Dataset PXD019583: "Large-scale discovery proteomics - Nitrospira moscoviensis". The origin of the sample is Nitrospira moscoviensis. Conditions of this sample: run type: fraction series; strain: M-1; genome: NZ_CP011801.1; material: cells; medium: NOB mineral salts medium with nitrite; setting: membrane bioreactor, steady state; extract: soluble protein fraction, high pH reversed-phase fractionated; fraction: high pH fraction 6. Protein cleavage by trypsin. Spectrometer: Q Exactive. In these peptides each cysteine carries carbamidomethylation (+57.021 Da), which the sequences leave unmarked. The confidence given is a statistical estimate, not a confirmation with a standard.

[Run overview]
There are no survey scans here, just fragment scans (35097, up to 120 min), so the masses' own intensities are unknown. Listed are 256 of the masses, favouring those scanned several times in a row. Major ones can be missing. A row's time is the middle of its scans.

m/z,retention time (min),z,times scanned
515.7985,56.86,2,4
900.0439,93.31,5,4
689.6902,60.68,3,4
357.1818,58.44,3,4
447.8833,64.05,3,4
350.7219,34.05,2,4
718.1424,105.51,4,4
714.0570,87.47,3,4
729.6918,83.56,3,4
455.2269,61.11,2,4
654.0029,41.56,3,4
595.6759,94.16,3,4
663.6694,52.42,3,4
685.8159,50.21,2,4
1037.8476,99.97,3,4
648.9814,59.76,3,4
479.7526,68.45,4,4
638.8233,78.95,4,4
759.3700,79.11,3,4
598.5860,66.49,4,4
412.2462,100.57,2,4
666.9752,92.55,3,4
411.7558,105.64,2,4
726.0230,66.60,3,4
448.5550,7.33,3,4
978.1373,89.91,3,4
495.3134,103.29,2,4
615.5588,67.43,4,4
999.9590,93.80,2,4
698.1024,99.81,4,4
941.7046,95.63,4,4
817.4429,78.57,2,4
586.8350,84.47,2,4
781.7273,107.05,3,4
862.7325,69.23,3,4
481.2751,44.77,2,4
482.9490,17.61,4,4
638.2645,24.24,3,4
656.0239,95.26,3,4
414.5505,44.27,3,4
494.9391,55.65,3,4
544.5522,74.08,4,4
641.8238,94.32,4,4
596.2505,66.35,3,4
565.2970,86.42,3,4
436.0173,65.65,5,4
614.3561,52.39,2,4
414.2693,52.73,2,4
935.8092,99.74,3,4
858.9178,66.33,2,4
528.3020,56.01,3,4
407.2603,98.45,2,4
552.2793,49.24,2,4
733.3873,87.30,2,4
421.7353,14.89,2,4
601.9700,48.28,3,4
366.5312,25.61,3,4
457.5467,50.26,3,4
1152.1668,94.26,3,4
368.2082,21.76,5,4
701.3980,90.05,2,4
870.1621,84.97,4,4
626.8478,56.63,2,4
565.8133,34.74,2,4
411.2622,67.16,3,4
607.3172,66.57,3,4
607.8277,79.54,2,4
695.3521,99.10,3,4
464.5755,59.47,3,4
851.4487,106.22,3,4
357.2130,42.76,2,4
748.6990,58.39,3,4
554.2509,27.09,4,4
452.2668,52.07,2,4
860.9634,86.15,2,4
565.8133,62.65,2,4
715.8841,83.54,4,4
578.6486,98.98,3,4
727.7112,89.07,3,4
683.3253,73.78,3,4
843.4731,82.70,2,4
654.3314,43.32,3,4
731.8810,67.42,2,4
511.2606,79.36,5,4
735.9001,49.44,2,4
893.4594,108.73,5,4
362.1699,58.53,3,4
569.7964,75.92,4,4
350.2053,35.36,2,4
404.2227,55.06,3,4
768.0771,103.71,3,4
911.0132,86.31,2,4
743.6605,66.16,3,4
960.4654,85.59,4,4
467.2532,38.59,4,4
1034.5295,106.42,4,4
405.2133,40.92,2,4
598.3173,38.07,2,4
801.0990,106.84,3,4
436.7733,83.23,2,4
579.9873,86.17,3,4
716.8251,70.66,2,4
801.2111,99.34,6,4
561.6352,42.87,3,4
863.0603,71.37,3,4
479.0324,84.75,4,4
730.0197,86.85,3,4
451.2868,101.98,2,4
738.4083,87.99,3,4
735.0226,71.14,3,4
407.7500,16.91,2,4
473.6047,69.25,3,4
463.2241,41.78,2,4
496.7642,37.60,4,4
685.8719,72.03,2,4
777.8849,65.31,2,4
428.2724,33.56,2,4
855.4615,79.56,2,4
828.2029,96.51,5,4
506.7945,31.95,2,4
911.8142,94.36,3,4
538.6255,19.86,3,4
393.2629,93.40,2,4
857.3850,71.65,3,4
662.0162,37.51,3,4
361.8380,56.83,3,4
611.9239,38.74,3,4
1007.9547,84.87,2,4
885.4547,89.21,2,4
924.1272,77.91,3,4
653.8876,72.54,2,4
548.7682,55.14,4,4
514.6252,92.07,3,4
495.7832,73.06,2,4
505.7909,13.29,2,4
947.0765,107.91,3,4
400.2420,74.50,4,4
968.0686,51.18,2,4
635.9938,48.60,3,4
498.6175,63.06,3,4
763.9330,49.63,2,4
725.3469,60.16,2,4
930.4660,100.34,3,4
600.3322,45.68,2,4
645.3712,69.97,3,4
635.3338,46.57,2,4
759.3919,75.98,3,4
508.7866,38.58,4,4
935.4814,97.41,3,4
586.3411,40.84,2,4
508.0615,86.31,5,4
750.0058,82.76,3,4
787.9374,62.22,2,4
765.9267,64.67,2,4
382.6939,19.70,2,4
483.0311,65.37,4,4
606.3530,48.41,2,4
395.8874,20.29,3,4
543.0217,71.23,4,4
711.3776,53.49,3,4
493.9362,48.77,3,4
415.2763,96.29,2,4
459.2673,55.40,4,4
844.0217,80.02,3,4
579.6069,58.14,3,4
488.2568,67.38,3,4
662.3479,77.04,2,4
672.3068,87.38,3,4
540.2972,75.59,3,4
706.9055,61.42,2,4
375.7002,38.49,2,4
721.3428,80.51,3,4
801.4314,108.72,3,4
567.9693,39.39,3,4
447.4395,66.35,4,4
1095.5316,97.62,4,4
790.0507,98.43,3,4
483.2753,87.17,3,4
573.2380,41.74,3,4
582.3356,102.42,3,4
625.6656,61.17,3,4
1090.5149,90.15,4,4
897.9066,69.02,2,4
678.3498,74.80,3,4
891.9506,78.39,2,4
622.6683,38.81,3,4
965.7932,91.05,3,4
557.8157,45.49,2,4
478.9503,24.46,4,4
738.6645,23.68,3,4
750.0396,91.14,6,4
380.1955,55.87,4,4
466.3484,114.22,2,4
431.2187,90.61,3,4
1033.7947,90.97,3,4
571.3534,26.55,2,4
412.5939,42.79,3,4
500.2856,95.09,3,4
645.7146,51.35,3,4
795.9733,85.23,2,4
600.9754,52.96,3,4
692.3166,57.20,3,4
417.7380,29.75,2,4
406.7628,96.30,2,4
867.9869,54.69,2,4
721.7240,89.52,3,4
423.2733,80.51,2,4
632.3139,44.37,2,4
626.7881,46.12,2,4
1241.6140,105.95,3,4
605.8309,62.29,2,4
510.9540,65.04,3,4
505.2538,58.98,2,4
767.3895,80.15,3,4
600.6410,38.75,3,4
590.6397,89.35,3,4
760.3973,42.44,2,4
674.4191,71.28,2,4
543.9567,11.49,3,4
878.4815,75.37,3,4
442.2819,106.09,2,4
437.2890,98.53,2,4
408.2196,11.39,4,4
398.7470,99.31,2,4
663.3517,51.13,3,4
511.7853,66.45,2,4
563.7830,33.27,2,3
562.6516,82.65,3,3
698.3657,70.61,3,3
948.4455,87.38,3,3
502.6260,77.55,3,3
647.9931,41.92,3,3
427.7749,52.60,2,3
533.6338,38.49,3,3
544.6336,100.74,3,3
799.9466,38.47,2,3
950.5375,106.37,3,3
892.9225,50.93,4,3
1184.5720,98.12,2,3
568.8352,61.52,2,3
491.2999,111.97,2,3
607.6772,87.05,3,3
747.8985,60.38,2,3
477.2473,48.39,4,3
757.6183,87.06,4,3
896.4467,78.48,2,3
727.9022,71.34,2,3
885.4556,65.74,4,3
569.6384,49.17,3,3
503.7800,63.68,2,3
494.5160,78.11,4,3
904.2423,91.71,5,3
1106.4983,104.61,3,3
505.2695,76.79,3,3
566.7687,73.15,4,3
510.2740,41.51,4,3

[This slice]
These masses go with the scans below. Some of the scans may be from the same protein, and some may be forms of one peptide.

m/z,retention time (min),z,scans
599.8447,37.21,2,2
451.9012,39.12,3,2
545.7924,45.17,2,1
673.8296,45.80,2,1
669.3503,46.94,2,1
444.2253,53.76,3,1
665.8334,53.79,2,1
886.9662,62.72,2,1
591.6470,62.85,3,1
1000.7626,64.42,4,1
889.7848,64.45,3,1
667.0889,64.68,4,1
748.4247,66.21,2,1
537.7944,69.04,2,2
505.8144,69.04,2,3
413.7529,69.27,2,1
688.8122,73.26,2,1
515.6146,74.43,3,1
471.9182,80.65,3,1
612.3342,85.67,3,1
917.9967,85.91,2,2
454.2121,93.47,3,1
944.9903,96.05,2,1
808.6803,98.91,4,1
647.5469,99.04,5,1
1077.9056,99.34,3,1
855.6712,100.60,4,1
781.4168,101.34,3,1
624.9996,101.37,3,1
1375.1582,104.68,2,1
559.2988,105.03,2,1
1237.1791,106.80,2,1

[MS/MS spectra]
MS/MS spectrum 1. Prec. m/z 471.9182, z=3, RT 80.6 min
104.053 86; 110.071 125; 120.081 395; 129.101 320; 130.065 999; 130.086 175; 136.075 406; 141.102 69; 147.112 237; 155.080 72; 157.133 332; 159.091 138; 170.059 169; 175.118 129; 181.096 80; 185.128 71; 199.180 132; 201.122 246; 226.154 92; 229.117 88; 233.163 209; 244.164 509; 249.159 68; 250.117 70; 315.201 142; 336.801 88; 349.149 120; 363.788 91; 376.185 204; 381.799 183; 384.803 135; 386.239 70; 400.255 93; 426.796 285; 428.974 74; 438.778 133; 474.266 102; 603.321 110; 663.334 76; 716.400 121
First choice: LFDYLVNYAAPK (confident, 99%)
Source protein: ATP citrate lyase, alpha subunit (aclA, A0A0K2G940)
Labelled peaks:
147.11	y1
244.16	y2
315.20	y3
386.24	y4
376.19	b3
129.10	y1-H2O
130.09	y1-NH3
226.15	y2-H2O
233.16	a2
349.15	int(NYA)
120.08	immonium F
136.08	immonium Y

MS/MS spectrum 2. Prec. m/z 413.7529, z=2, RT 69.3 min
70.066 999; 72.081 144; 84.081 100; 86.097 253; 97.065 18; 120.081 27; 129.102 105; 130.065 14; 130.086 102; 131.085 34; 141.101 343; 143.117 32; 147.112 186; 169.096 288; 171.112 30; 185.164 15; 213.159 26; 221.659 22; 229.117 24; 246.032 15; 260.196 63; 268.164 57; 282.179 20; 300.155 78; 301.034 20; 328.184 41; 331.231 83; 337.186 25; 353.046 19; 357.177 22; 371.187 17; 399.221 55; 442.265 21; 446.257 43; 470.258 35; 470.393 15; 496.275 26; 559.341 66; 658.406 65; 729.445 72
First choice: PAVLDALK (confident, 99%)
Source protein: HEAT repeat domain-containing protein (NITMOv2_4500, A0A0K2GJ22)
Labelled peaks:
147.11	y1
260.20	y2
331.23	y3
446.26	y4
559.34	y5
658.41	y6
729.45	y7
169.10	b2
268.16	b3
496.28	b5
129.10	y1-H2O
130.09	y1-NH3
141.10	a2
143.12	int(AV-CO)
171.11	int(AV)
185.16	int(VL-CO)
213.16	int(VL)
229.12	int(LD)
300.16	int(LDA)
328.18	int(VLD)
399.22	int(AVLD)
70.07	immonium P
72.08	immonium V
84.08	immonium K-NH3
86.10	immonium L/I

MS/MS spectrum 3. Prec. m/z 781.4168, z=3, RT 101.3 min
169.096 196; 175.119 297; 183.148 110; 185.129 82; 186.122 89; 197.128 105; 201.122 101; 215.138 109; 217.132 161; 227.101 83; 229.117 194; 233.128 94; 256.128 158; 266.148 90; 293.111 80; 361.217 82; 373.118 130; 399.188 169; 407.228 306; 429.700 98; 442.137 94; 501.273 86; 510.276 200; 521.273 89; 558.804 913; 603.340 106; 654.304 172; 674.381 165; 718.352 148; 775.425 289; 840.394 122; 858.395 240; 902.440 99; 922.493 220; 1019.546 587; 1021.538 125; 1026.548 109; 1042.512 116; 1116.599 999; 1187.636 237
First choice: ALPASPSVDFGIAPPFTALESVR (confident, 99%)
Source protein: Triosephosphate isomerase (tpiA, A0A0K2G987)
Labelled peaks:
175.12	y1
361.22	y3
603.34	y5
674.38	y6
775.43	y7
922.49	y8
1019.55	y9
510.28	y9^2+
1116.60	y10
558.80	y10^2+
1187.64	y11
185.13	b2
1042.51	b11
501.27	y9-H2O^2+
169.10	int(PA)
256.13	int(PAS)
266.15	int(APP)
399.19	int(PSVD)

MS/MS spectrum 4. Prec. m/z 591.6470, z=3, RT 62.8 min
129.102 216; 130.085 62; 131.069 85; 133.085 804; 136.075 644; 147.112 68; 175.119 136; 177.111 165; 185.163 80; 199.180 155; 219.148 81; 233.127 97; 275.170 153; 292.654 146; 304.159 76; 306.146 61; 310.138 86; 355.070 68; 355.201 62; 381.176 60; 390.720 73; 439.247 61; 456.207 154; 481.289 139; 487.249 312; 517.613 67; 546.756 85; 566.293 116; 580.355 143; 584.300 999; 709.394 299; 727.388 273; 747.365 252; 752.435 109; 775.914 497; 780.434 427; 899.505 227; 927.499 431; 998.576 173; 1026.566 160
First choice: RPLNVEAFVYPPDAGK (confident, 99%)
Source protein: ATP citrate lyase, alpha subunit (aclA, A0A0K2G940)
Labelled peaks:
147.11	y1
275.17	y3
487.25	y5
584.30	y6
292.65	y6^2+
747.37	y7
481.29	b4
580.36	b5
709.39	b6
355.20	b6^2+
780.43	b7
390.72	b7^2+
927.50	b8
1026.57	b9
129.10	y1-H2O
130.09	y1-NH3
566.29	y6-H2O
175.12	b3-H2O^2+
752.44	a7
899.51	a8
998.58	a9
310.14	int(PPD)
381.18	int(PPDA)
136.08	immonium Y

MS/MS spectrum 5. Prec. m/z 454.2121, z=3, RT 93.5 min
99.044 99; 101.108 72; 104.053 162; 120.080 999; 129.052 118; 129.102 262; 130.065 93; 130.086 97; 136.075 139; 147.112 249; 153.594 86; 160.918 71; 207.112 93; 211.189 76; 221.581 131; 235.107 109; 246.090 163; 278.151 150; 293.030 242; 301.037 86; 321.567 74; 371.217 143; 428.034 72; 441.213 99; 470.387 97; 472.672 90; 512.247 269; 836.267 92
First choice: MNVDEFLAYMK (confident, 99%)
Source protein: ATP citrate lyase, alpha subunit (aclA, A0A0K2G940)
Labelled peaks:
147.11	y1
278.15	y2
441.21	y3
512.25	y4
246.09	b2
129.10	y1-H2O
130.09	y1-NH3
207.11	int(AY-CO)
235.11	int(AY)
101.11	immonium K
104.05	immonium M
120.08	immonium F
136.08	immonium Y

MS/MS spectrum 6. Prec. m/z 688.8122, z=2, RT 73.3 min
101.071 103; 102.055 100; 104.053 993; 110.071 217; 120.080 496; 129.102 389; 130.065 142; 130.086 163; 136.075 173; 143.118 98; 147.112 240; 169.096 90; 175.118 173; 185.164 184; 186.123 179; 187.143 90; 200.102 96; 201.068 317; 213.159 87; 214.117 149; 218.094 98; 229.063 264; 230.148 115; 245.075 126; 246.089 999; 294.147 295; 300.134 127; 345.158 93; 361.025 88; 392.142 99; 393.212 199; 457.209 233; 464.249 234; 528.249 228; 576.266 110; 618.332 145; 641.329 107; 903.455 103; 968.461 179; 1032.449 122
Compared with scan 5, this peptide measures about 16.00 Da heavier. The peaks in common include scan 5's b2 and y1. Shifted by that mass: that scan's y2 to 294.15, y3 to 457.21, y4 to 528.25.
First choice: MNVDEFLAYM(ox)K (confident, 99%)
Source protein: ATP citrate lyase, alpha subunit (aclA, A0A0K2G940)
Labelled peaks:
147.11	y1
294.15	y2
457.21	y3
528.25	y4
641.33	y5
246.09	b2
345.16	b3
129.10	y1-H2O
130.09	y1-NH3
230.15	y2-CH4SO
393.21	y3-CH4SO
464.25	y4-CH4SO
229.06	b2-NH3
218.09	a2
186.12	int(NV-CO)
214.12	int(NV)
245.08	int(DE)
392.14	int(DEF)
102.06	immonium E
104.05	immonium M
120.08	immonium F
136.08	immonium Y

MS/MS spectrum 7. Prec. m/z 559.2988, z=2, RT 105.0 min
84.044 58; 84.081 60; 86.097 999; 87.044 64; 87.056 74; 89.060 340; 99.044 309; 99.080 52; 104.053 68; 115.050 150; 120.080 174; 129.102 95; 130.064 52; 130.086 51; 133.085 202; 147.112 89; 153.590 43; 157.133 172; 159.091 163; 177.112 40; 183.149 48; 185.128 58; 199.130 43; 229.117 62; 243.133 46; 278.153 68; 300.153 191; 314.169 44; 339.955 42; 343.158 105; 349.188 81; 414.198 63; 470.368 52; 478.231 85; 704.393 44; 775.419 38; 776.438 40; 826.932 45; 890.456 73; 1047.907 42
First choice: (carb)-AIDALIEAMK (probable, 85%); or something unlisted (unlikely, 15%)
Source protein: HEAT repeat domain-containing protein (NITMOv2_4500, A0A0K2GJ22)
Labelled peaks:
147.11	y1
278.15	y2
349.19	y3
478.23	y4
704.39	y6
775.42	y7
890.46	y8
115.05	b1
343.16	b3
414.20	b4
129.10	y1-H2O
130.09	y1-NH3
87.06	a1
157.13	int(AL-CO)
185.13	int(AL)
229.12	int(ID)
243.13	int(IE)
300.15	int(IDA)
314.17	int(IEA)
84.04	immonium E-H2O
84.08	immonium K-NH3
86.10	immonium L/I
104.05	immonium M

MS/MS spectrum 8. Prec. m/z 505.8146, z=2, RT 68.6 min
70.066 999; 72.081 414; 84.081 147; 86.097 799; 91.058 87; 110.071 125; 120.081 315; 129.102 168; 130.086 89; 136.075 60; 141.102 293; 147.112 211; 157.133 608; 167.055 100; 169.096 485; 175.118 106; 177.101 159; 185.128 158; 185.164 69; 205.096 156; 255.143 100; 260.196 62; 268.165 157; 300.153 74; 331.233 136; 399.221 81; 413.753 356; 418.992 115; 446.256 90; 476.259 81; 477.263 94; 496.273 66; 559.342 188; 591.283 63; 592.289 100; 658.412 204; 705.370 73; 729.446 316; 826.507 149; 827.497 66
Against scan 2, the neutral mass is about 184.12 Da heavier. The peaks in common include that scan's y1, y2, y3, y4, y5, y6 and y7.
First choice: ALPAVLDALK (confident, 99%)
Source protein: HEAT repeat domain-containing protein (NITMOv2_4500, A0A0K2GJ22)
Labelled peaks:
147.11	y1
260.20	y2
331.23	y3
446.26	y4
559.34	y5
658.41	y6
729.45	y7
826.51	y8
413.75	y8^2+
185.13	b2
129.10	y1-H2O
130.09	y1-NH3
157.13	a2
141.10	int(PA-CO)
169.10	int(PA)
268.17	int(PAV)
300.15	int(LDA)
399.22	int(AVLD)
496.27	int(PAVLD)
70.07	immonium P
72.08	immonium V
84.08	immonium K-NH3
86.10	immonium L/I

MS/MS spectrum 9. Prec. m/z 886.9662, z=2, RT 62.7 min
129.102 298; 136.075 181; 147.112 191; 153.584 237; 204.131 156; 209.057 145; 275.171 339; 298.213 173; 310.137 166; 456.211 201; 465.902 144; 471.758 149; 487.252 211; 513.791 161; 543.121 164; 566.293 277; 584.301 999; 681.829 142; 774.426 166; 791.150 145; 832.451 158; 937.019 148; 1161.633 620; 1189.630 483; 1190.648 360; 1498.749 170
Same neutral mass as scan 4, in a different charge state and at about the same time. Recurring here: scan 4's y1, y3, y5 and y6.
First choice: RPLNVEAFVYPPDAGK (probable, 90%)
Source protein: ATP citrate lyase, alpha subunit (aclA, A0A0K2G940)
Labelled peaks:
147.11	y1
204.13	y2
275.17	y3
487.25	y5
584.30	y6
513.79	b9^2+
1189.63	b10
1498.75	b13
129.10	y1-H2O
566.29	y6-H2O
1161.63	a10
310.14	int(PPD)
136.08	immonium Y

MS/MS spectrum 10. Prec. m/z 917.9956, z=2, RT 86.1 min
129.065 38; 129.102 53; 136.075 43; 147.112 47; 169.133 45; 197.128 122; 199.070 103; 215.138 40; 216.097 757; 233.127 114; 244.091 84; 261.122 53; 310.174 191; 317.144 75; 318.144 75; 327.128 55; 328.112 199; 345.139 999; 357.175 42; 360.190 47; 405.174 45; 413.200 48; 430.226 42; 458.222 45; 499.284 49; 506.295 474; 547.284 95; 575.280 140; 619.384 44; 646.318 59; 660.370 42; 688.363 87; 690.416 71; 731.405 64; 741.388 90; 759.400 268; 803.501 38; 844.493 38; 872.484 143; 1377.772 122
First choice: TNEIPYGSGLIAIPVYK (confident, 99%)
Source protein: ATP citrate lyase, alpha subunit (aclA, A0A0K2G940)
Labelled peaks:
147.11	y1
310.17	y2
506.30	y4
619.38	y5
690.42	y6
803.50	y7
1377.77	y13
216.10	b2
345.14	b3
458.22	b4
129.10	y1-H2O
199.07	b2-NH3
327.13	b3-H2O
328.11	b3-NH3
317.14	a3
430.23	a4
169.13	int(PV-CO)
197.13	int(PV)
233.13	int(PY-CO)
244.09	int(NE)
261.12	int(PY)
318.14	int(PYG)
357.18	int(NEI)
360.19	int(PVY)
405.17	int(PYGS)
575.28	int(PYGSGL)
136.08	immonium Y

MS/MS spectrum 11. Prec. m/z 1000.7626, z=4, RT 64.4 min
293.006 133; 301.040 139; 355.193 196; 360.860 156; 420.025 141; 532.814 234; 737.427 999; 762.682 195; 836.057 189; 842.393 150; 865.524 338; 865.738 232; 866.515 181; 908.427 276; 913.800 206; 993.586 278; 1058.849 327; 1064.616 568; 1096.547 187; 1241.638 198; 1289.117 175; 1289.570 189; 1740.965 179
First choice: LASTLQVLHYDEGAHEGGHGSVYTAQLVAQKPARPSPL isolated at M+2 (possible, 40%); or LASTLQVLHYDEGAHEGGHGSVYTAQ(deam)LVAQKPARPSPL isolated at M+1 (unlikely, 15%); or something unlisted (possible, 45%)
The 1 Da shift has two readings: isotope or deamidation.
Source protein: 7,8-dihydroneopterin aldolase (NITMOv2_1436, A0A0K2GA86), if the peptide is right
Labelled peaks, assuming the first:
737.43	y7
865.52	y8
993.59	y9
1064.62	y10
532.81	y10^2+
1241.64	b11
355.19	b4-H2O
1289.12	b25-NH3^2+

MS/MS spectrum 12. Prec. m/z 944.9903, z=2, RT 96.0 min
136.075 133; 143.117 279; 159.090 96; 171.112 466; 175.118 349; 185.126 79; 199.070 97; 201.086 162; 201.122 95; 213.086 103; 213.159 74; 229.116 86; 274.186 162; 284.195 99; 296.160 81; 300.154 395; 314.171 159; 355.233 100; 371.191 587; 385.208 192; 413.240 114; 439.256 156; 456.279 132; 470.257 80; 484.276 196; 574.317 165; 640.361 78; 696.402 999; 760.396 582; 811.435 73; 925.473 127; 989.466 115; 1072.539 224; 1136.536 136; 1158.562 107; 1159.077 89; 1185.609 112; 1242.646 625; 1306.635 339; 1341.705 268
First choice: AVEALVGLFNDPIM(ox)EVR (confident, 99%)
Source protein: HEAT repeat domain-containing protein (NITMOv2_4500, A0A0K2GJ22)
Labelled peaks:
175.12	y1
274.19	y2
760.40	y6
989.47	y8
1136.54	y9
1306.64	y11
171.11	b2
300.15	b3
371.19	b4
484.28	b5
640.36	b7
696.40	y6-CH4SO
925.47	y8-CH4SO
1072.54	y9-CH4SO
1242.65	y11-CH4SO
1341.71	y12-CH4SO
143.12	a2
456.28	a5
185.13	int(AL)
201.09	int(EA)
201.12	int(VE-CO)
213.09	int(DP)
213.16	int(LV)
229.12	int(VE)
284.20	int(ALV)
296.16	int(EAL-H2O)
314.17	int(EAL)
413.24	int(VEAL)

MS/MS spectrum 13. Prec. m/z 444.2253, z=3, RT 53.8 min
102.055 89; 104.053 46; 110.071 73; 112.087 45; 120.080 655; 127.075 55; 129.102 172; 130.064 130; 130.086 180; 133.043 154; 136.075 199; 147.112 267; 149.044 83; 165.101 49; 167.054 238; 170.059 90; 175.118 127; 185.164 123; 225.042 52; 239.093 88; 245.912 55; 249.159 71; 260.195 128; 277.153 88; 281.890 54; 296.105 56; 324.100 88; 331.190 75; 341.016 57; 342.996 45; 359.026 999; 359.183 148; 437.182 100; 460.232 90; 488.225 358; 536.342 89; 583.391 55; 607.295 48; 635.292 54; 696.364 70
First choice: RMAEFCYLIK (confident, 99%)
Source protein: ATP citrate lyase, alpha subunit (aclA, A0A0K2G940)
Labelled peaks:
147.11	y1
260.20	y2
536.34	y4
696.36	y5
359.18	b3
488.23	b4
635.29	b5
129.10	y1-H2O
130.09	y1-NH3
331.19	a3
460.23	a4
607.30	a5
249.16	int(YL-CO)
277.15	int(YL)
296.11	int(CY-CO)
324.10	int(CY)
437.18	int(CYL)
102.06	immonium E
104.05	immonium M
112.09	immonium R-NH3
120.08	immonium F
133.04	immonium C(cam)
136.08	immonium Y

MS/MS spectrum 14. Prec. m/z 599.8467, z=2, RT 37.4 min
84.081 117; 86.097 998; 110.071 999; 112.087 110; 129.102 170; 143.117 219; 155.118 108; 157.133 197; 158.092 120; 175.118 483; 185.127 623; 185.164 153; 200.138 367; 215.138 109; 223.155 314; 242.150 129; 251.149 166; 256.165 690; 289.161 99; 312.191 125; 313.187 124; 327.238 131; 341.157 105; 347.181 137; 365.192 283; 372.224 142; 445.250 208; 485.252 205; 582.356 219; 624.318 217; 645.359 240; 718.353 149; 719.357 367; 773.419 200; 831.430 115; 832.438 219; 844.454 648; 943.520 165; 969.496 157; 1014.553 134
First choice: IAAVAQSIGVNR (confident, 99%)
Source protein: Triosephosphate isomerase (tpiA, A0A0K2G987)
Labelled peaks:
175.12	y1
289.16	y2
445.25	y4
645.36	y6
773.42	y7
844.45	y8
943.52	y9
1014.55	y10
185.13	b2
256.17	b3
158.09	y1-NH3
624.32	b7-NH3
157.13	a2
242.15	int(AAV)
313.19	int(AAVA)
86.10	immonium L/I
112.09	immonium R-NH3

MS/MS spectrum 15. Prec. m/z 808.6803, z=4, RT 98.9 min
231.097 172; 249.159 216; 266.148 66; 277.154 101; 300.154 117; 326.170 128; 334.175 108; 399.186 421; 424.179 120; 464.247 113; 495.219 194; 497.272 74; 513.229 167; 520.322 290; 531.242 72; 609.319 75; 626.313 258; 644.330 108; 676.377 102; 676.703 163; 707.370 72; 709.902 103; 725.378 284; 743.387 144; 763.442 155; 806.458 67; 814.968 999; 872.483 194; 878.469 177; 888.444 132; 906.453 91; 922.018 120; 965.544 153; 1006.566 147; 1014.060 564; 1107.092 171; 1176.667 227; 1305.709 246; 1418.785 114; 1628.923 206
First choice: ETAGTALVYIGEPSVDPLIEGLKDKDFVVR (confident, 99%)
Source protein: HEAT repeat domain-containing protein (NITMOv2_4500, A0A0K2GJ22)
Labelled peaks:
520.32	y4
763.44	y6
878.47	y7
1006.57	y8
1176.67	y10
1305.71	y11
1418.79	y12
709.90	y12^2+
1628.92	y14
814.97	y14^2+
872.48	y15^2+
922.02	y16^2+
1014.06	y18^2+
676.38	y18^3+
1107.09	y20^2+
231.10	b2
531.24	b6
644.33	b7
743.39	b8
906.45	b9
806.46	y14-NH3^2+
513.23	b6-H2O
626.31	b7-H2O
725.38	b8-H2O
888.44	b9-H2O
249.16	int(YI-CO)
277.15	int(YI)
300.15	int(IGE)
326.17	int(DPL)
334.18	int(YIG)
399.19	int(PSVD)
609.32	int(PSVDPL)

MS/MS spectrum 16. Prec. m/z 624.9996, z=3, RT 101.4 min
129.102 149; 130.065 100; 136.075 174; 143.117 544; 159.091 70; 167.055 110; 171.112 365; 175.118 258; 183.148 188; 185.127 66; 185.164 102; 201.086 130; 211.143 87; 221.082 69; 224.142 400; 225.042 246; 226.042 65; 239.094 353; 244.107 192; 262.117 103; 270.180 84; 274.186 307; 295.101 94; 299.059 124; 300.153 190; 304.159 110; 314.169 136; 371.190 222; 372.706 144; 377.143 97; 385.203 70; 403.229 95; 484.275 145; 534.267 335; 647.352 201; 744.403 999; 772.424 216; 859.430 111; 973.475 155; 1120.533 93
Against scan 12, the neutral mass is about 15.99 Da lighter. Shared peaks include that scan's b2, b3, b4, b5, y1 and y2. Moved by the same mass: that scan's y6 to 744.40, y8 to 973.48, y9 to 1120.53.
First choice: AVEALVGLFNDPIMEVR (confident, 99%)
Source protein: HEAT repeat domain-containing protein (NITMOv2_4500, A0A0K2GJ22)
Labelled peaks:
175.12	y1
274.19	y2
403.23	y3
534.27	y4
647.35	y5
744.40	y6
372.71	y6^2+
859.43	y7
973.48	y8
1120.53	y9
171.11	b2
300.15	b3
371.19	b4
484.28	b5
143.12	a2
183.15	int(PI-CO)
185.13	int(AL)
201.09	int(EA)
211.14	int(PI)
262.12	int(FN)
270.18	int(LVG)
314.17	int(EAL)
377.14	int(FND)

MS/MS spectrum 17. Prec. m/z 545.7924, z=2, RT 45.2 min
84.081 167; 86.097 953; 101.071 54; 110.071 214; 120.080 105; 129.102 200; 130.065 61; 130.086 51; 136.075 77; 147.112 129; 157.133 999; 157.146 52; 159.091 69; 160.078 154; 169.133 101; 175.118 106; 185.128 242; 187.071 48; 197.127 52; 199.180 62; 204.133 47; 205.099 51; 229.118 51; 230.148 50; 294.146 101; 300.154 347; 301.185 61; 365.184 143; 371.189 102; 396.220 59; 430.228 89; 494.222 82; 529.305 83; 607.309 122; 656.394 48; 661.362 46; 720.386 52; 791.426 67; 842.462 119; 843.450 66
First choice: AIDALIEAM(ox)K (confident, 99%)
Source protein: HEAT repeat domain-containing protein (NITMOv2_4500, A0A0K2GJ22)
Labelled peaks:
147.11	y1
294.15	y2
365.18	y3
494.22	y4
607.31	y5
720.39	y6
791.43	y7
396.22	y7^2+
185.13	b2
300.15	b3
371.19	b4
129.10	y1-H2O
130.09	y1-NH3
230.15	y2-CH4SO
301.19	y3-CH4SO
430.23	y4-CH4SO
656.39	y6-CH4SO
842.46	y8-CH4SO
157.13	a2
187.07	int(DA)
229.12	int(ID)
84.08	immonium K-NH3
86.10	immonium L/I

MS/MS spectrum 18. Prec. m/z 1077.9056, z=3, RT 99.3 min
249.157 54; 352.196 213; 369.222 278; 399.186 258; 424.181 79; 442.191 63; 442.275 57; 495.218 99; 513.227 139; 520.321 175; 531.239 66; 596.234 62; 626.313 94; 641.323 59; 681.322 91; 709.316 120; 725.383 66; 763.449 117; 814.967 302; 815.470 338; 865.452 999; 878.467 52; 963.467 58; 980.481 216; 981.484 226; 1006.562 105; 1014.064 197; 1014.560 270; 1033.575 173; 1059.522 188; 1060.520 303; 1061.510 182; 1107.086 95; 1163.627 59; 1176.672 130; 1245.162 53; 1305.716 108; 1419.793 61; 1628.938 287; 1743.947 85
Same neutral mass as scan 15, at another charge and at about the same time. Shared peaks include that scan's y7, y8, y10, y11, y14, y14^2+, y18^2+ and y20^2+.
First choice: ETAGTALVYIGEPSVDPLIEGLKDKDFVVR (probable, 90%)
Source protein: HEAT repeat domain-containing protein (NITMOv2_4500, A0A0K2GJ22)
Labelled peaks:
520.32	y4
763.45	y6
878.47	y7
1006.56	y8
1176.67	y10
1305.72	y11
1628.94	y14
814.97	y14^2+
1743.95	y15
1014.06	y18^2+
1107.09	y20^2+
1163.63	y21^2+
1245.16	y22^2+
531.24	b6
442.19	b5-H2O
513.23	b6-H2O
626.31	b7-H2O
725.38	b8-H2O
399.19	int(PSVD)
815.47	y14^2+ isotope
1014.56	y18^2+ isotope

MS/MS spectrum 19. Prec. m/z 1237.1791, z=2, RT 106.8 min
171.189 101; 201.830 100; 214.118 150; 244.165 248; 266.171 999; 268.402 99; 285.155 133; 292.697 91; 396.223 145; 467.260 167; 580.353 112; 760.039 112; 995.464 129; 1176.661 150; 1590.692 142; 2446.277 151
First choice: AAAALTVIGDTAIEPLIAFLYDPK (possible, 60%); or something unlisted (possible, 40%)
Source protein: HEAT repeat domain-containing protein (NITMOv2_4500, A0A0K2GJ22), if the peptide is right
Labelled peaks:
244.17	y2
1176.66	y10
214.12	b3
285.16	b4
580.35	b7-H2O

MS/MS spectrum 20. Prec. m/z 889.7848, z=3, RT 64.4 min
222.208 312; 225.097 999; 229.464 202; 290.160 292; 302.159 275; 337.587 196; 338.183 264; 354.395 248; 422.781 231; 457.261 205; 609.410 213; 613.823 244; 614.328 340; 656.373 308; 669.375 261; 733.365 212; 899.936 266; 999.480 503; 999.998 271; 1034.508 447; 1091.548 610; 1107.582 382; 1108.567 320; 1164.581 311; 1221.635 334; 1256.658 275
First choice: HSLFLAAQGYHVDAIDRDEPALAR isolated at M+2 (probable, 90%)
Source protein: 7,8-dihydroneopterin aldolase (NITMOv2_1436, A0A0K2GA86)
Labelled peaks:
656.37	y6
613.82	y11^2+
1034.51	y19^2+
1164.58	y21^2+
225.10	b2
338.18	b3
669.38	b6
614.33	y11^2+ isotope

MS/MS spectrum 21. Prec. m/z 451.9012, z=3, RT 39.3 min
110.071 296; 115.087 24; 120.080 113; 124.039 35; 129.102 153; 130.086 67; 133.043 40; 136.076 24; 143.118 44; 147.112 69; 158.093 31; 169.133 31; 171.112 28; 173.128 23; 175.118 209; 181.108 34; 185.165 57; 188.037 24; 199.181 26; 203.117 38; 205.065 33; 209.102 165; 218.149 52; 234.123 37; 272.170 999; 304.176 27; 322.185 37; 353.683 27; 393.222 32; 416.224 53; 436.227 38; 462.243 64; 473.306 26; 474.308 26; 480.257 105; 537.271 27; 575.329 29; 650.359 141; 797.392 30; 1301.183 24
First choice: HAIASLGM(ox)IGDPR (confident, 99%)
Source protein: HEAT repeat domain-containing protein (NITMOv2_4500, A0A0K2GJ22)
Labelled peaks:
175.12	y1
272.17	y2
209.10	b2
322.19	b3
393.22	b4
480.26	b5
650.36	b7
797.39	b8
158.09	y1-NH3
304.18	b3-H2O
462.24	b5-H2O
575.33	b6-H2O
181.11	a2
143.12	int(LG-CO)
171.11	int(LG)
205.07	int(GM(ox))
110.07	immonium H

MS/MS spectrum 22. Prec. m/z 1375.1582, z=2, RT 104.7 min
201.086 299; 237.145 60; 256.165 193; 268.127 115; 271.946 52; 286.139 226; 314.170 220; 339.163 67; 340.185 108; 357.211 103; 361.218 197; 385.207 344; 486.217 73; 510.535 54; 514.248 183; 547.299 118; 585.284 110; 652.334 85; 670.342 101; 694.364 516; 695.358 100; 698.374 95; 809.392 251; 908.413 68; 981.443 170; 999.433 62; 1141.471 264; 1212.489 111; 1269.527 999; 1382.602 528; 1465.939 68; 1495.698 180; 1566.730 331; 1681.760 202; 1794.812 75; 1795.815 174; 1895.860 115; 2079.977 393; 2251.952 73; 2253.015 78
First choice: ALAELGDPSTLDALIGACGDDFWSVR (confident, 99%)
Source protein: HEAT repeat domain-containing protein (NITMOv2_4500, A0A0K2GJ22)
Labelled peaks:
361.22	y3
547.30	y4
694.36	y5
809.39	y6
981.44	y8
1141.47	y9
1269.53	y11
1382.60	y12
1495.70	y13
1566.73	y14
1681.76	y15
2079.98	y19
256.17	b3
385.21	b4
670.34	b7
652.33	b7-H2O
357.21	a4
201.09	int(AE)
286.14	int(LGD)
314.17	int(LAE)
514.25	int(PSTLD)
585.28	int(PSTLDA)

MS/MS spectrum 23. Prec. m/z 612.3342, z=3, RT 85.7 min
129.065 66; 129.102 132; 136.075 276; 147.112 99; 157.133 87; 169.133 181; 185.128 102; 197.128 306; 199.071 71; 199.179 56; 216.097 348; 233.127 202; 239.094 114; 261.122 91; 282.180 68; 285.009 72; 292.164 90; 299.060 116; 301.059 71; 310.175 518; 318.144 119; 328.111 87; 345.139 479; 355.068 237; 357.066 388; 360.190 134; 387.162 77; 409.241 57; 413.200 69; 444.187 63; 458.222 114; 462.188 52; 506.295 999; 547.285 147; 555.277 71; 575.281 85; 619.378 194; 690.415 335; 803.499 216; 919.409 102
The same neutral mass as scan 10, at another charge and at about the same time. Shared peaks include scan 10's b3, b4, y1, y2, y4, y5, y6 and y7.
First choice: TNEIPYGSGLIAIPVYK (confident, 99%)
Source protein: ATP citrate lyase, alpha subunit (aclA, A0A0K2G940)
Labelled peaks:
147.11	y1
310.18	y2
409.24	y3
506.30	y4
619.38	y5
690.42	y6
803.50	y7
216.10	b2
345.14	b3
458.22	b4
555.28	b5
919.41	b9
129.10	y1-H2O
292.16	y2-H2O
199.07	b2-NH3
328.11	b3-NH3
157.13	int(IA-CO)
169.13	int(PV-CO)
185.13	int(IA)
197.13	int(PV)
233.13	int(PY-CO)
261.12	int(PY)
282.18	int(AIP)
318.14	int(PYG)
360.19	int(PVY)
575.28	int(PYGSGL)
136.08	immonium Y

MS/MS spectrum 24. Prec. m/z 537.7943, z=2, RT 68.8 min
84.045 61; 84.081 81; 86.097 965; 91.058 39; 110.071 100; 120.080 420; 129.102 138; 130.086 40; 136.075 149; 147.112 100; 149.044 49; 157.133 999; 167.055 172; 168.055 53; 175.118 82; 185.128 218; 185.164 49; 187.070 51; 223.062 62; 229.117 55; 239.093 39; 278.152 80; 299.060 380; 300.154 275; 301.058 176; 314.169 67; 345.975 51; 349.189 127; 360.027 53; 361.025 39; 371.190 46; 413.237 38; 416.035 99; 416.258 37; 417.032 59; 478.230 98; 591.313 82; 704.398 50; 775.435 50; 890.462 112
Compared with scan 17, the neutral mass is about 16.00 Da lighter. Shared peaks include that scan's b2, b3, b4 and y1. Moved by the same mass: scan 17's y2 to 278.15, y3 to 349.19, y4 to 478.23, y5 to 591.31, y6 to 704.40.
First choice: AIDALIEAMK (confident, 99%)
Source protein: HEAT repeat domain-containing protein (NITMOv2_4500, A0A0K2GJ22)
Labelled peaks:
147.11	y1
278.15	y2
349.19	y3
478.23	y4
591.31	y5
704.40	y6
775.44	y7
890.46	y8
185.13	b2
300.15	b3
371.19	b4
129.10	y1-H2O
130.09	y1-NH3
157.13	a2
187.07	int(DA)
229.12	int(ID)
314.17	int(IEA)
413.24	int(IDAL)
84.05	immonium E-H2O
84.08	immonium K-NH3
86.10	immonium L/I

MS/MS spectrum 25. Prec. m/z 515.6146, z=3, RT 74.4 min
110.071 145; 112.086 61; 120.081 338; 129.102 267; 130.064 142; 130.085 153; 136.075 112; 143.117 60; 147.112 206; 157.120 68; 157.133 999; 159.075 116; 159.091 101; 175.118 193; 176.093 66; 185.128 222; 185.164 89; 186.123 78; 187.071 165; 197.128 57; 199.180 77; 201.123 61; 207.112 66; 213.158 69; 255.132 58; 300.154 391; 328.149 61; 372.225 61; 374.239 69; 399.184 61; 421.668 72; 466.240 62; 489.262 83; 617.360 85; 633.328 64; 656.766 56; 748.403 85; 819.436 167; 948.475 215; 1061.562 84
Compared with scan 24, the neutral mass is about 470.25 Da heavier. Shared peaks include that scan's b2, b3 and y1. Moved by the same mass: scan 24's y2 to 748.40 (y7 here), y3 to 819.44 (y8 here), y4 to 948.48 (y9 here), y5 to 1061.56 (y10 here).
First choice: AIDALIEAMKDGAVK (confident, 99%)
Source protein: HEAT repeat domain-containing protein (NITMOv2_4500, A0A0K2GJ22)
Labelled peaks:
147.11	y1
374.24	y4
489.26	y5
617.36	y6
748.40	y7
819.44	y8
948.48	y9
1061.56	y10
185.13	b2
300.15	b3
129.10	y1-H2O
130.09	y1-NH3
157.13	a2
159.08	int(DA-CO)
187.07	int(DA)

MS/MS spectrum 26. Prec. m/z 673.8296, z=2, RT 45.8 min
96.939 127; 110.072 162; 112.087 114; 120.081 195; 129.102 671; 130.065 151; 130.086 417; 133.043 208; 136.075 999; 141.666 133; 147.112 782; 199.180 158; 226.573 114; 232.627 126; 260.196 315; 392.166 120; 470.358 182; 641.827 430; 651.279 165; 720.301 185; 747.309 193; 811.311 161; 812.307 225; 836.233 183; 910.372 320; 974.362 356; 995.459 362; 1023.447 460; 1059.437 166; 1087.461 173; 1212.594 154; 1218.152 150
First choice: RM(ox)AEFCYLIK (probable, 90%)
Source protein: ATP citrate lyase, alpha subunit (aclA, A0A0K2G940)
Labelled peaks:
147.11	y1
260.20	y2
811.31	b6
1087.46	b8
129.10	y1-H2O
130.09	y1-NH3
112.09	immonium R-NH3
120.08	immonium F
133.04	immonium C(cam)
136.08	immonium Y

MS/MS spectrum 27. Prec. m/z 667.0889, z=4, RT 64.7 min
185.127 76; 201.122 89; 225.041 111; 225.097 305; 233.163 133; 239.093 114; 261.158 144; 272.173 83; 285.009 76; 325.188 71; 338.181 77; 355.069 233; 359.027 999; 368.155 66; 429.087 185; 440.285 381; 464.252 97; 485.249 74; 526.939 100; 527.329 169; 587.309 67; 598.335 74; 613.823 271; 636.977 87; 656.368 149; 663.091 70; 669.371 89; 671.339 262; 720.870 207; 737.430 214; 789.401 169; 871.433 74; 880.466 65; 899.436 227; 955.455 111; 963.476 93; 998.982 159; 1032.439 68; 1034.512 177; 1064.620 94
First choice: HSLFLAAQGYHVDAIDRDEPALAR (confident, 99%)
Source protein: 7,8-dihydroneopterin aldolase (NITMOv2_1436, A0A0K2GA86)
Labelled peaks:
527.33	y5
656.37	y6
464.25	y8^2+
613.82	y11^2+
671.34	y12^2+
720.87	y13^2+
789.40	y14^2+
899.44	y16^2+
963.48	y17^2+
998.98	y18^2+
1034.51	y19^2+
225.10	b2
338.18	b3
485.25	b4
598.34	b5
669.37	b6
185.13	int(LA)
201.12	int(SL)
233.16	int(LF-CO)
261.16	int(LF)

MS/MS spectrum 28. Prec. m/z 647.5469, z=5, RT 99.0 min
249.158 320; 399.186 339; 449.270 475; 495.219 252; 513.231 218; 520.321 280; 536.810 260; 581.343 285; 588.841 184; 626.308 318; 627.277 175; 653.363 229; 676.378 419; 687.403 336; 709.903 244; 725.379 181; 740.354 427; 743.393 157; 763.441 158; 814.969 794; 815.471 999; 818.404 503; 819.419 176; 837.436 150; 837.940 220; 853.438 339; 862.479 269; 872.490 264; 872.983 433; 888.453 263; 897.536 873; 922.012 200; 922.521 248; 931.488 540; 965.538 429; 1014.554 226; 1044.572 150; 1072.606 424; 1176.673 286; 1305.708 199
First choice: ETAGTALVYIGEPSVDPLIEGLKDKDFVVR isolated at M+2 (probable, 90%)
Source protein: HEAT repeat domain-containing protein (NITMOv2_4500, A0A0K2GJ22)
Labelled peaks:
520.32	y4
763.44	y6
1176.67	y10
588.84	y10^2+
1305.71	y11
653.36	y11^2+
709.90	y12^2+
814.97	y14^2+
872.49	y15^2+
922.01	y16^2+
965.54	y17^2+
676.38	y18^3+
743.39	b8
513.23	b6-H2O
626.31	b7-H2O
725.38	b8-H2O
888.45	b9-H2O
399.19	int(PSVD)
815.47	y14^2+ isotope
922.52	y16^2+ isotope

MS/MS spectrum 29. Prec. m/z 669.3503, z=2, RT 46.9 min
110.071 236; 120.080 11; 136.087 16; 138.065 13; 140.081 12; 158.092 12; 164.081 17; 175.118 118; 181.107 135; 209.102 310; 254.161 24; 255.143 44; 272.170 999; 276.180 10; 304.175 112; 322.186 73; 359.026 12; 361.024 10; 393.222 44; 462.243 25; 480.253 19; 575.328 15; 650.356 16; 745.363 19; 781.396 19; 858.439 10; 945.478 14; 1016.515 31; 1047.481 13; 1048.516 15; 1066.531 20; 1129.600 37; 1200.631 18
Relative to scan 21, this peptide measures about 16.00 Da lighter. The peaks in common include that scan's b2, b3, b4, b5, b7, y1 and y2. Shifted by that mass: that scan's b8 to 781.40.
First choice: HAIASLGMIGDPR (confident, 99%)
Source protein: HEAT repeat domain-containing protein (NITMOv2_4500, A0A0K2GJ22)
Labelled peaks:
175.12	y1
272.17	y2
745.36	y7
858.44	y8
945.48	y9
1016.52	y10
1129.60	y11
1200.63	y12
209.10	b2
322.19	b3
393.22	b4
480.25	b5
650.36	b7
781.40	b8
1066.53	b11
158.09	y1-NH3
254.16	y2-H2O
255.14	y2-NH3
304.18	b3-H2O
462.24	b5-H2O
575.33	b6-H2O
1048.52	b11-H2O
181.11	a2
110.07	immonium H

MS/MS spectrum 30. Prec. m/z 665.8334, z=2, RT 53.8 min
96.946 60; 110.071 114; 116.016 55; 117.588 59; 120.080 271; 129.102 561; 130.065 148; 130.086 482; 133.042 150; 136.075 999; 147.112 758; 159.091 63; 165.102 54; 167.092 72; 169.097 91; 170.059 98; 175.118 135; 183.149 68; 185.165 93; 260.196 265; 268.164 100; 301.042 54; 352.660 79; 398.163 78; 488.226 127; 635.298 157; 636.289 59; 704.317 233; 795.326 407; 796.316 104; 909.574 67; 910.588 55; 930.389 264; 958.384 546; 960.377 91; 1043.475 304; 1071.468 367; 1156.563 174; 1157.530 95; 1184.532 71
Same neutral mass as scan 13, in a different charge state and at about the same time. Recurring here: scan 13's b4, b5, y1 and y2.
First choice: RMAEFCYLIK (confident, 99%)
Source protein: ATP citrate lyase, alpha subunit (aclA, A0A0K2G940)
Labelled peaks:
147.11	y1
260.20	y2
488.23	b4
635.30	b5
795.33	b6
398.16	b6^2+
958.38	b7
1071.47	b8
129.10	y1-H2O
130.09	y1-NH3
1157.53	y9-NH3
930.39	a7
1043.48	a8
120.08	immonium F
133.04	immonium C(cam)
136.08	immonium Y

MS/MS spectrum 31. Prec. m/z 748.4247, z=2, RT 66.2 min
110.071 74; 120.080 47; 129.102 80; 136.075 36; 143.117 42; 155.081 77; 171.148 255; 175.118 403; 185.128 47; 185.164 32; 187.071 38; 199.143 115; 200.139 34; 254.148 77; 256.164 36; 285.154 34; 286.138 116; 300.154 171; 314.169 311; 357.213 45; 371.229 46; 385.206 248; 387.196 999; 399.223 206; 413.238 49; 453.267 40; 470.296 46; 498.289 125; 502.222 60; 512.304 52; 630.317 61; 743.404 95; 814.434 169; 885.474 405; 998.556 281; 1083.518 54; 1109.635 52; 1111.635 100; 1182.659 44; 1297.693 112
First choice: VVDALIAALKDPDR (confident, 99%)
Source protein: HEAT repeat domain-containing protein (NITMOv2_4500, A0A0K2GJ22)
Labelled peaks:
175.12	y1
387.20	y3
502.22	y4
630.32	y5
743.40	y6
814.43	y7
885.47	y8
998.56	y9
1111.64	y10
1297.69	y12
199.14	b2
314.17	b3
385.21	b4
498.29	b5
171.15	a2
357.21	a4
470.30	a5
185.13	int(AL)
187.07	int(DA)
256.16	int(IAA)
286.14	int(VDA)
300.15	int(DAL)
399.22	int(VDAL)
413.24	int(DALI)

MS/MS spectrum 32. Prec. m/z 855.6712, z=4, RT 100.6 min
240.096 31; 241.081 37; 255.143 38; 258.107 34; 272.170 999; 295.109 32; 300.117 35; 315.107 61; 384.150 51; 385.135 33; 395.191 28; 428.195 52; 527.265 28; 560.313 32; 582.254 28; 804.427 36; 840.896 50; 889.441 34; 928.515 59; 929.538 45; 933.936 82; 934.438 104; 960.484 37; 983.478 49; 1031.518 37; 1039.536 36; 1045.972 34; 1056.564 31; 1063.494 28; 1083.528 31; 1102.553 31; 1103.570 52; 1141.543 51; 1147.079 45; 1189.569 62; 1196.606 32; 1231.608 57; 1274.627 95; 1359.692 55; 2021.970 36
First choice: QEGSPTPGCIVSEDAFIKEAAATALGQFRDPR isolated at M+1 (possible, 60%); or something unlisted (possible, 40%)
Source protein: HEAT repeat domain-containing protein (NITMOv2_4500, A0A0K2GJ22), if the peptide is right
Labelled peaks:
272.17	y2
1103.57	y20^2+
1147.08	y21^2+
1196.61	y22^2+
258.11	b2
255.14	y2-NH3
240.10	b2-H2O
241.08	b2-NH3
384.15	b4-H2O
385.14	b4-NH3
582.25	b6-H2O
428.20	int(PGCI)
527.27	int(PGCIV)

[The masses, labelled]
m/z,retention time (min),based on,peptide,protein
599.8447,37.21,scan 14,IAAVAQSIGVNR,tpiA
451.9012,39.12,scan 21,HAIASLGM(ox)IGDPR,HEAT repeat domain-containing protein (A0A0K2GJ22)
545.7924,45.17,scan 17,AIDALIEAM(ox)K,HEAT repeat domain-containing protein (A0A0K2GJ22)
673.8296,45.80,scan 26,RM(ox)AEFCYLIK,aclA
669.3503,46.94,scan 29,HAIASLGMIGDPR,HEAT repeat domain-containing protein (A0A0K2GJ22)
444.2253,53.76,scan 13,RMAEFCYLIK,aclA
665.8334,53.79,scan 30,RMAEFCYLIK,aclA
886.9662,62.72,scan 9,RPLNVEAFVYPPDAGK,aclA
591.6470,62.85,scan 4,RPLNVEAFVYPPDAGK,aclA
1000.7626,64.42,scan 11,LASTLQVLHYDEGAHEGGHGSVYTAQLVAQKPARPSPL isolated at M+2 (only a guess),"7,8-dihydroneopterin aldolase (A0A0K2GA86), if the peptide is right"
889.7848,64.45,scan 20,HSLFLAAQGYHVDAIDRDEPALAR isolated at M+2,"7,8-dihydroneopterin aldolase (A0A0K2GA86)"
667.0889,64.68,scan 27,HSLFLAAQGYHVDAIDRDEPALAR,"7,8-dihydroneopterin aldolase (A0A0K2GA86)"
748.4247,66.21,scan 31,VVDALIAALKDPDR,HEAT repeat domain-containing protein (A0A0K2GJ22)
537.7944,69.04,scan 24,AIDALIEAMK,HEAT repeat domain-containing protein (A0A0K2GJ22)
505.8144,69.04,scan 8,ALPAVLDALK,HEAT repeat domain-containing protein (A0A0K2GJ22)
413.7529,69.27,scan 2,PAVLDALK,HEAT repeat domain-containing protein (A0A0K2GJ22)
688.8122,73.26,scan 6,MNVDEFLAYM(ox)K,aclA
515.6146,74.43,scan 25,AIDALIEAMKDGAVK,HEAT repeat domain-containing protein (A0A0K2GJ22)
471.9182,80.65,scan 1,LFDYLVNYAAPK,aclA
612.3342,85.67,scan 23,TNEIPYGSGLIAIPVYK,aclA
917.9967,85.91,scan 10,TNEIPYGSGLIAIPVYK,aclA
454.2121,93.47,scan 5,MNVDEFLAYMK,aclA
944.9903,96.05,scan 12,AVEALVGLFNDPIM(ox)EVR,HEAT repeat domain-containing protein (A0A0K2GJ22)
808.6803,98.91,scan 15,ETAGTALVYIGEPSVDPLIEGLKDKDFVVR,HEAT repeat domain-containing protein (A0A0K2GJ22)
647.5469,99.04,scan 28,ETAGTALVYIGEPSVDPLIEGLKDKDFVVR isolated at M+2,HEAT repeat domain-containing protein (A0A0K2GJ22)
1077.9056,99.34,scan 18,ETAGTALVYIGEPSVDPLIEGLKDKDFVVR,HEAT repeat domain-containing protein (A0A0K2GJ22)
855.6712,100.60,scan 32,QEGSPTPGCIVSEDAFIKEAAATALGQFRDPR isolated at M+1 (uncertain),"HEAT repeat domain-containing protein (A0A0K2GJ22), if the peptide is right"
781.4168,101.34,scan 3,ALPASPSVDFGIAPPFTALESVR,tpiA
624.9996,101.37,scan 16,AVEALVGLFNDPIMEVR,HEAT repeat domain-containing protein (A0A0K2GJ22)
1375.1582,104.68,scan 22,ALAELGDPSTLDALIGACGDDFWSVR,HEAT repeat domain-containing protein (A0A0K2GJ22)
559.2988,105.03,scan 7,(carb)-AIDALIEAMK,HEAT repeat domain-containing protein (A0A0K2GJ22)
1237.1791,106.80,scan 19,AAAALTVIGDTAIEPLIAFLYDPK (uncertain),"HEAT repeat domain-containing protein (A0A0K2GJ22), if the peptide is right"

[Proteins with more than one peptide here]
- Scans 1, 4, 5, 6, 9, 10, 13, 23, 26 and 30: 5 peptides of ATP citrate lyase, alpha subunit (aclA, A0A0K2G940). These scans cover residues 25-67, 469-479 and 587-598 of its 606 residues.
- Scans 2, 7, 8, 12, 15, 16, 17, 18, 21, 22, 24, 25, 28, 29 and 31: 9 peptides of HEAT repeat domain-containing protein (NITMOv2_4500, A0A0K2GJ22). These scans cover residues 26-51, 66-82, 175-204, 230-243, 261-275 and 277-299 of its 454 residues. Scans 19 and 32 may belong here too.
- Scans 3 and 14: 2 peptides of Triosephosphate isomerase (tpiA, A0A0K2G987). These scans cover residues 29-51 and 247-258 of its 258 residues.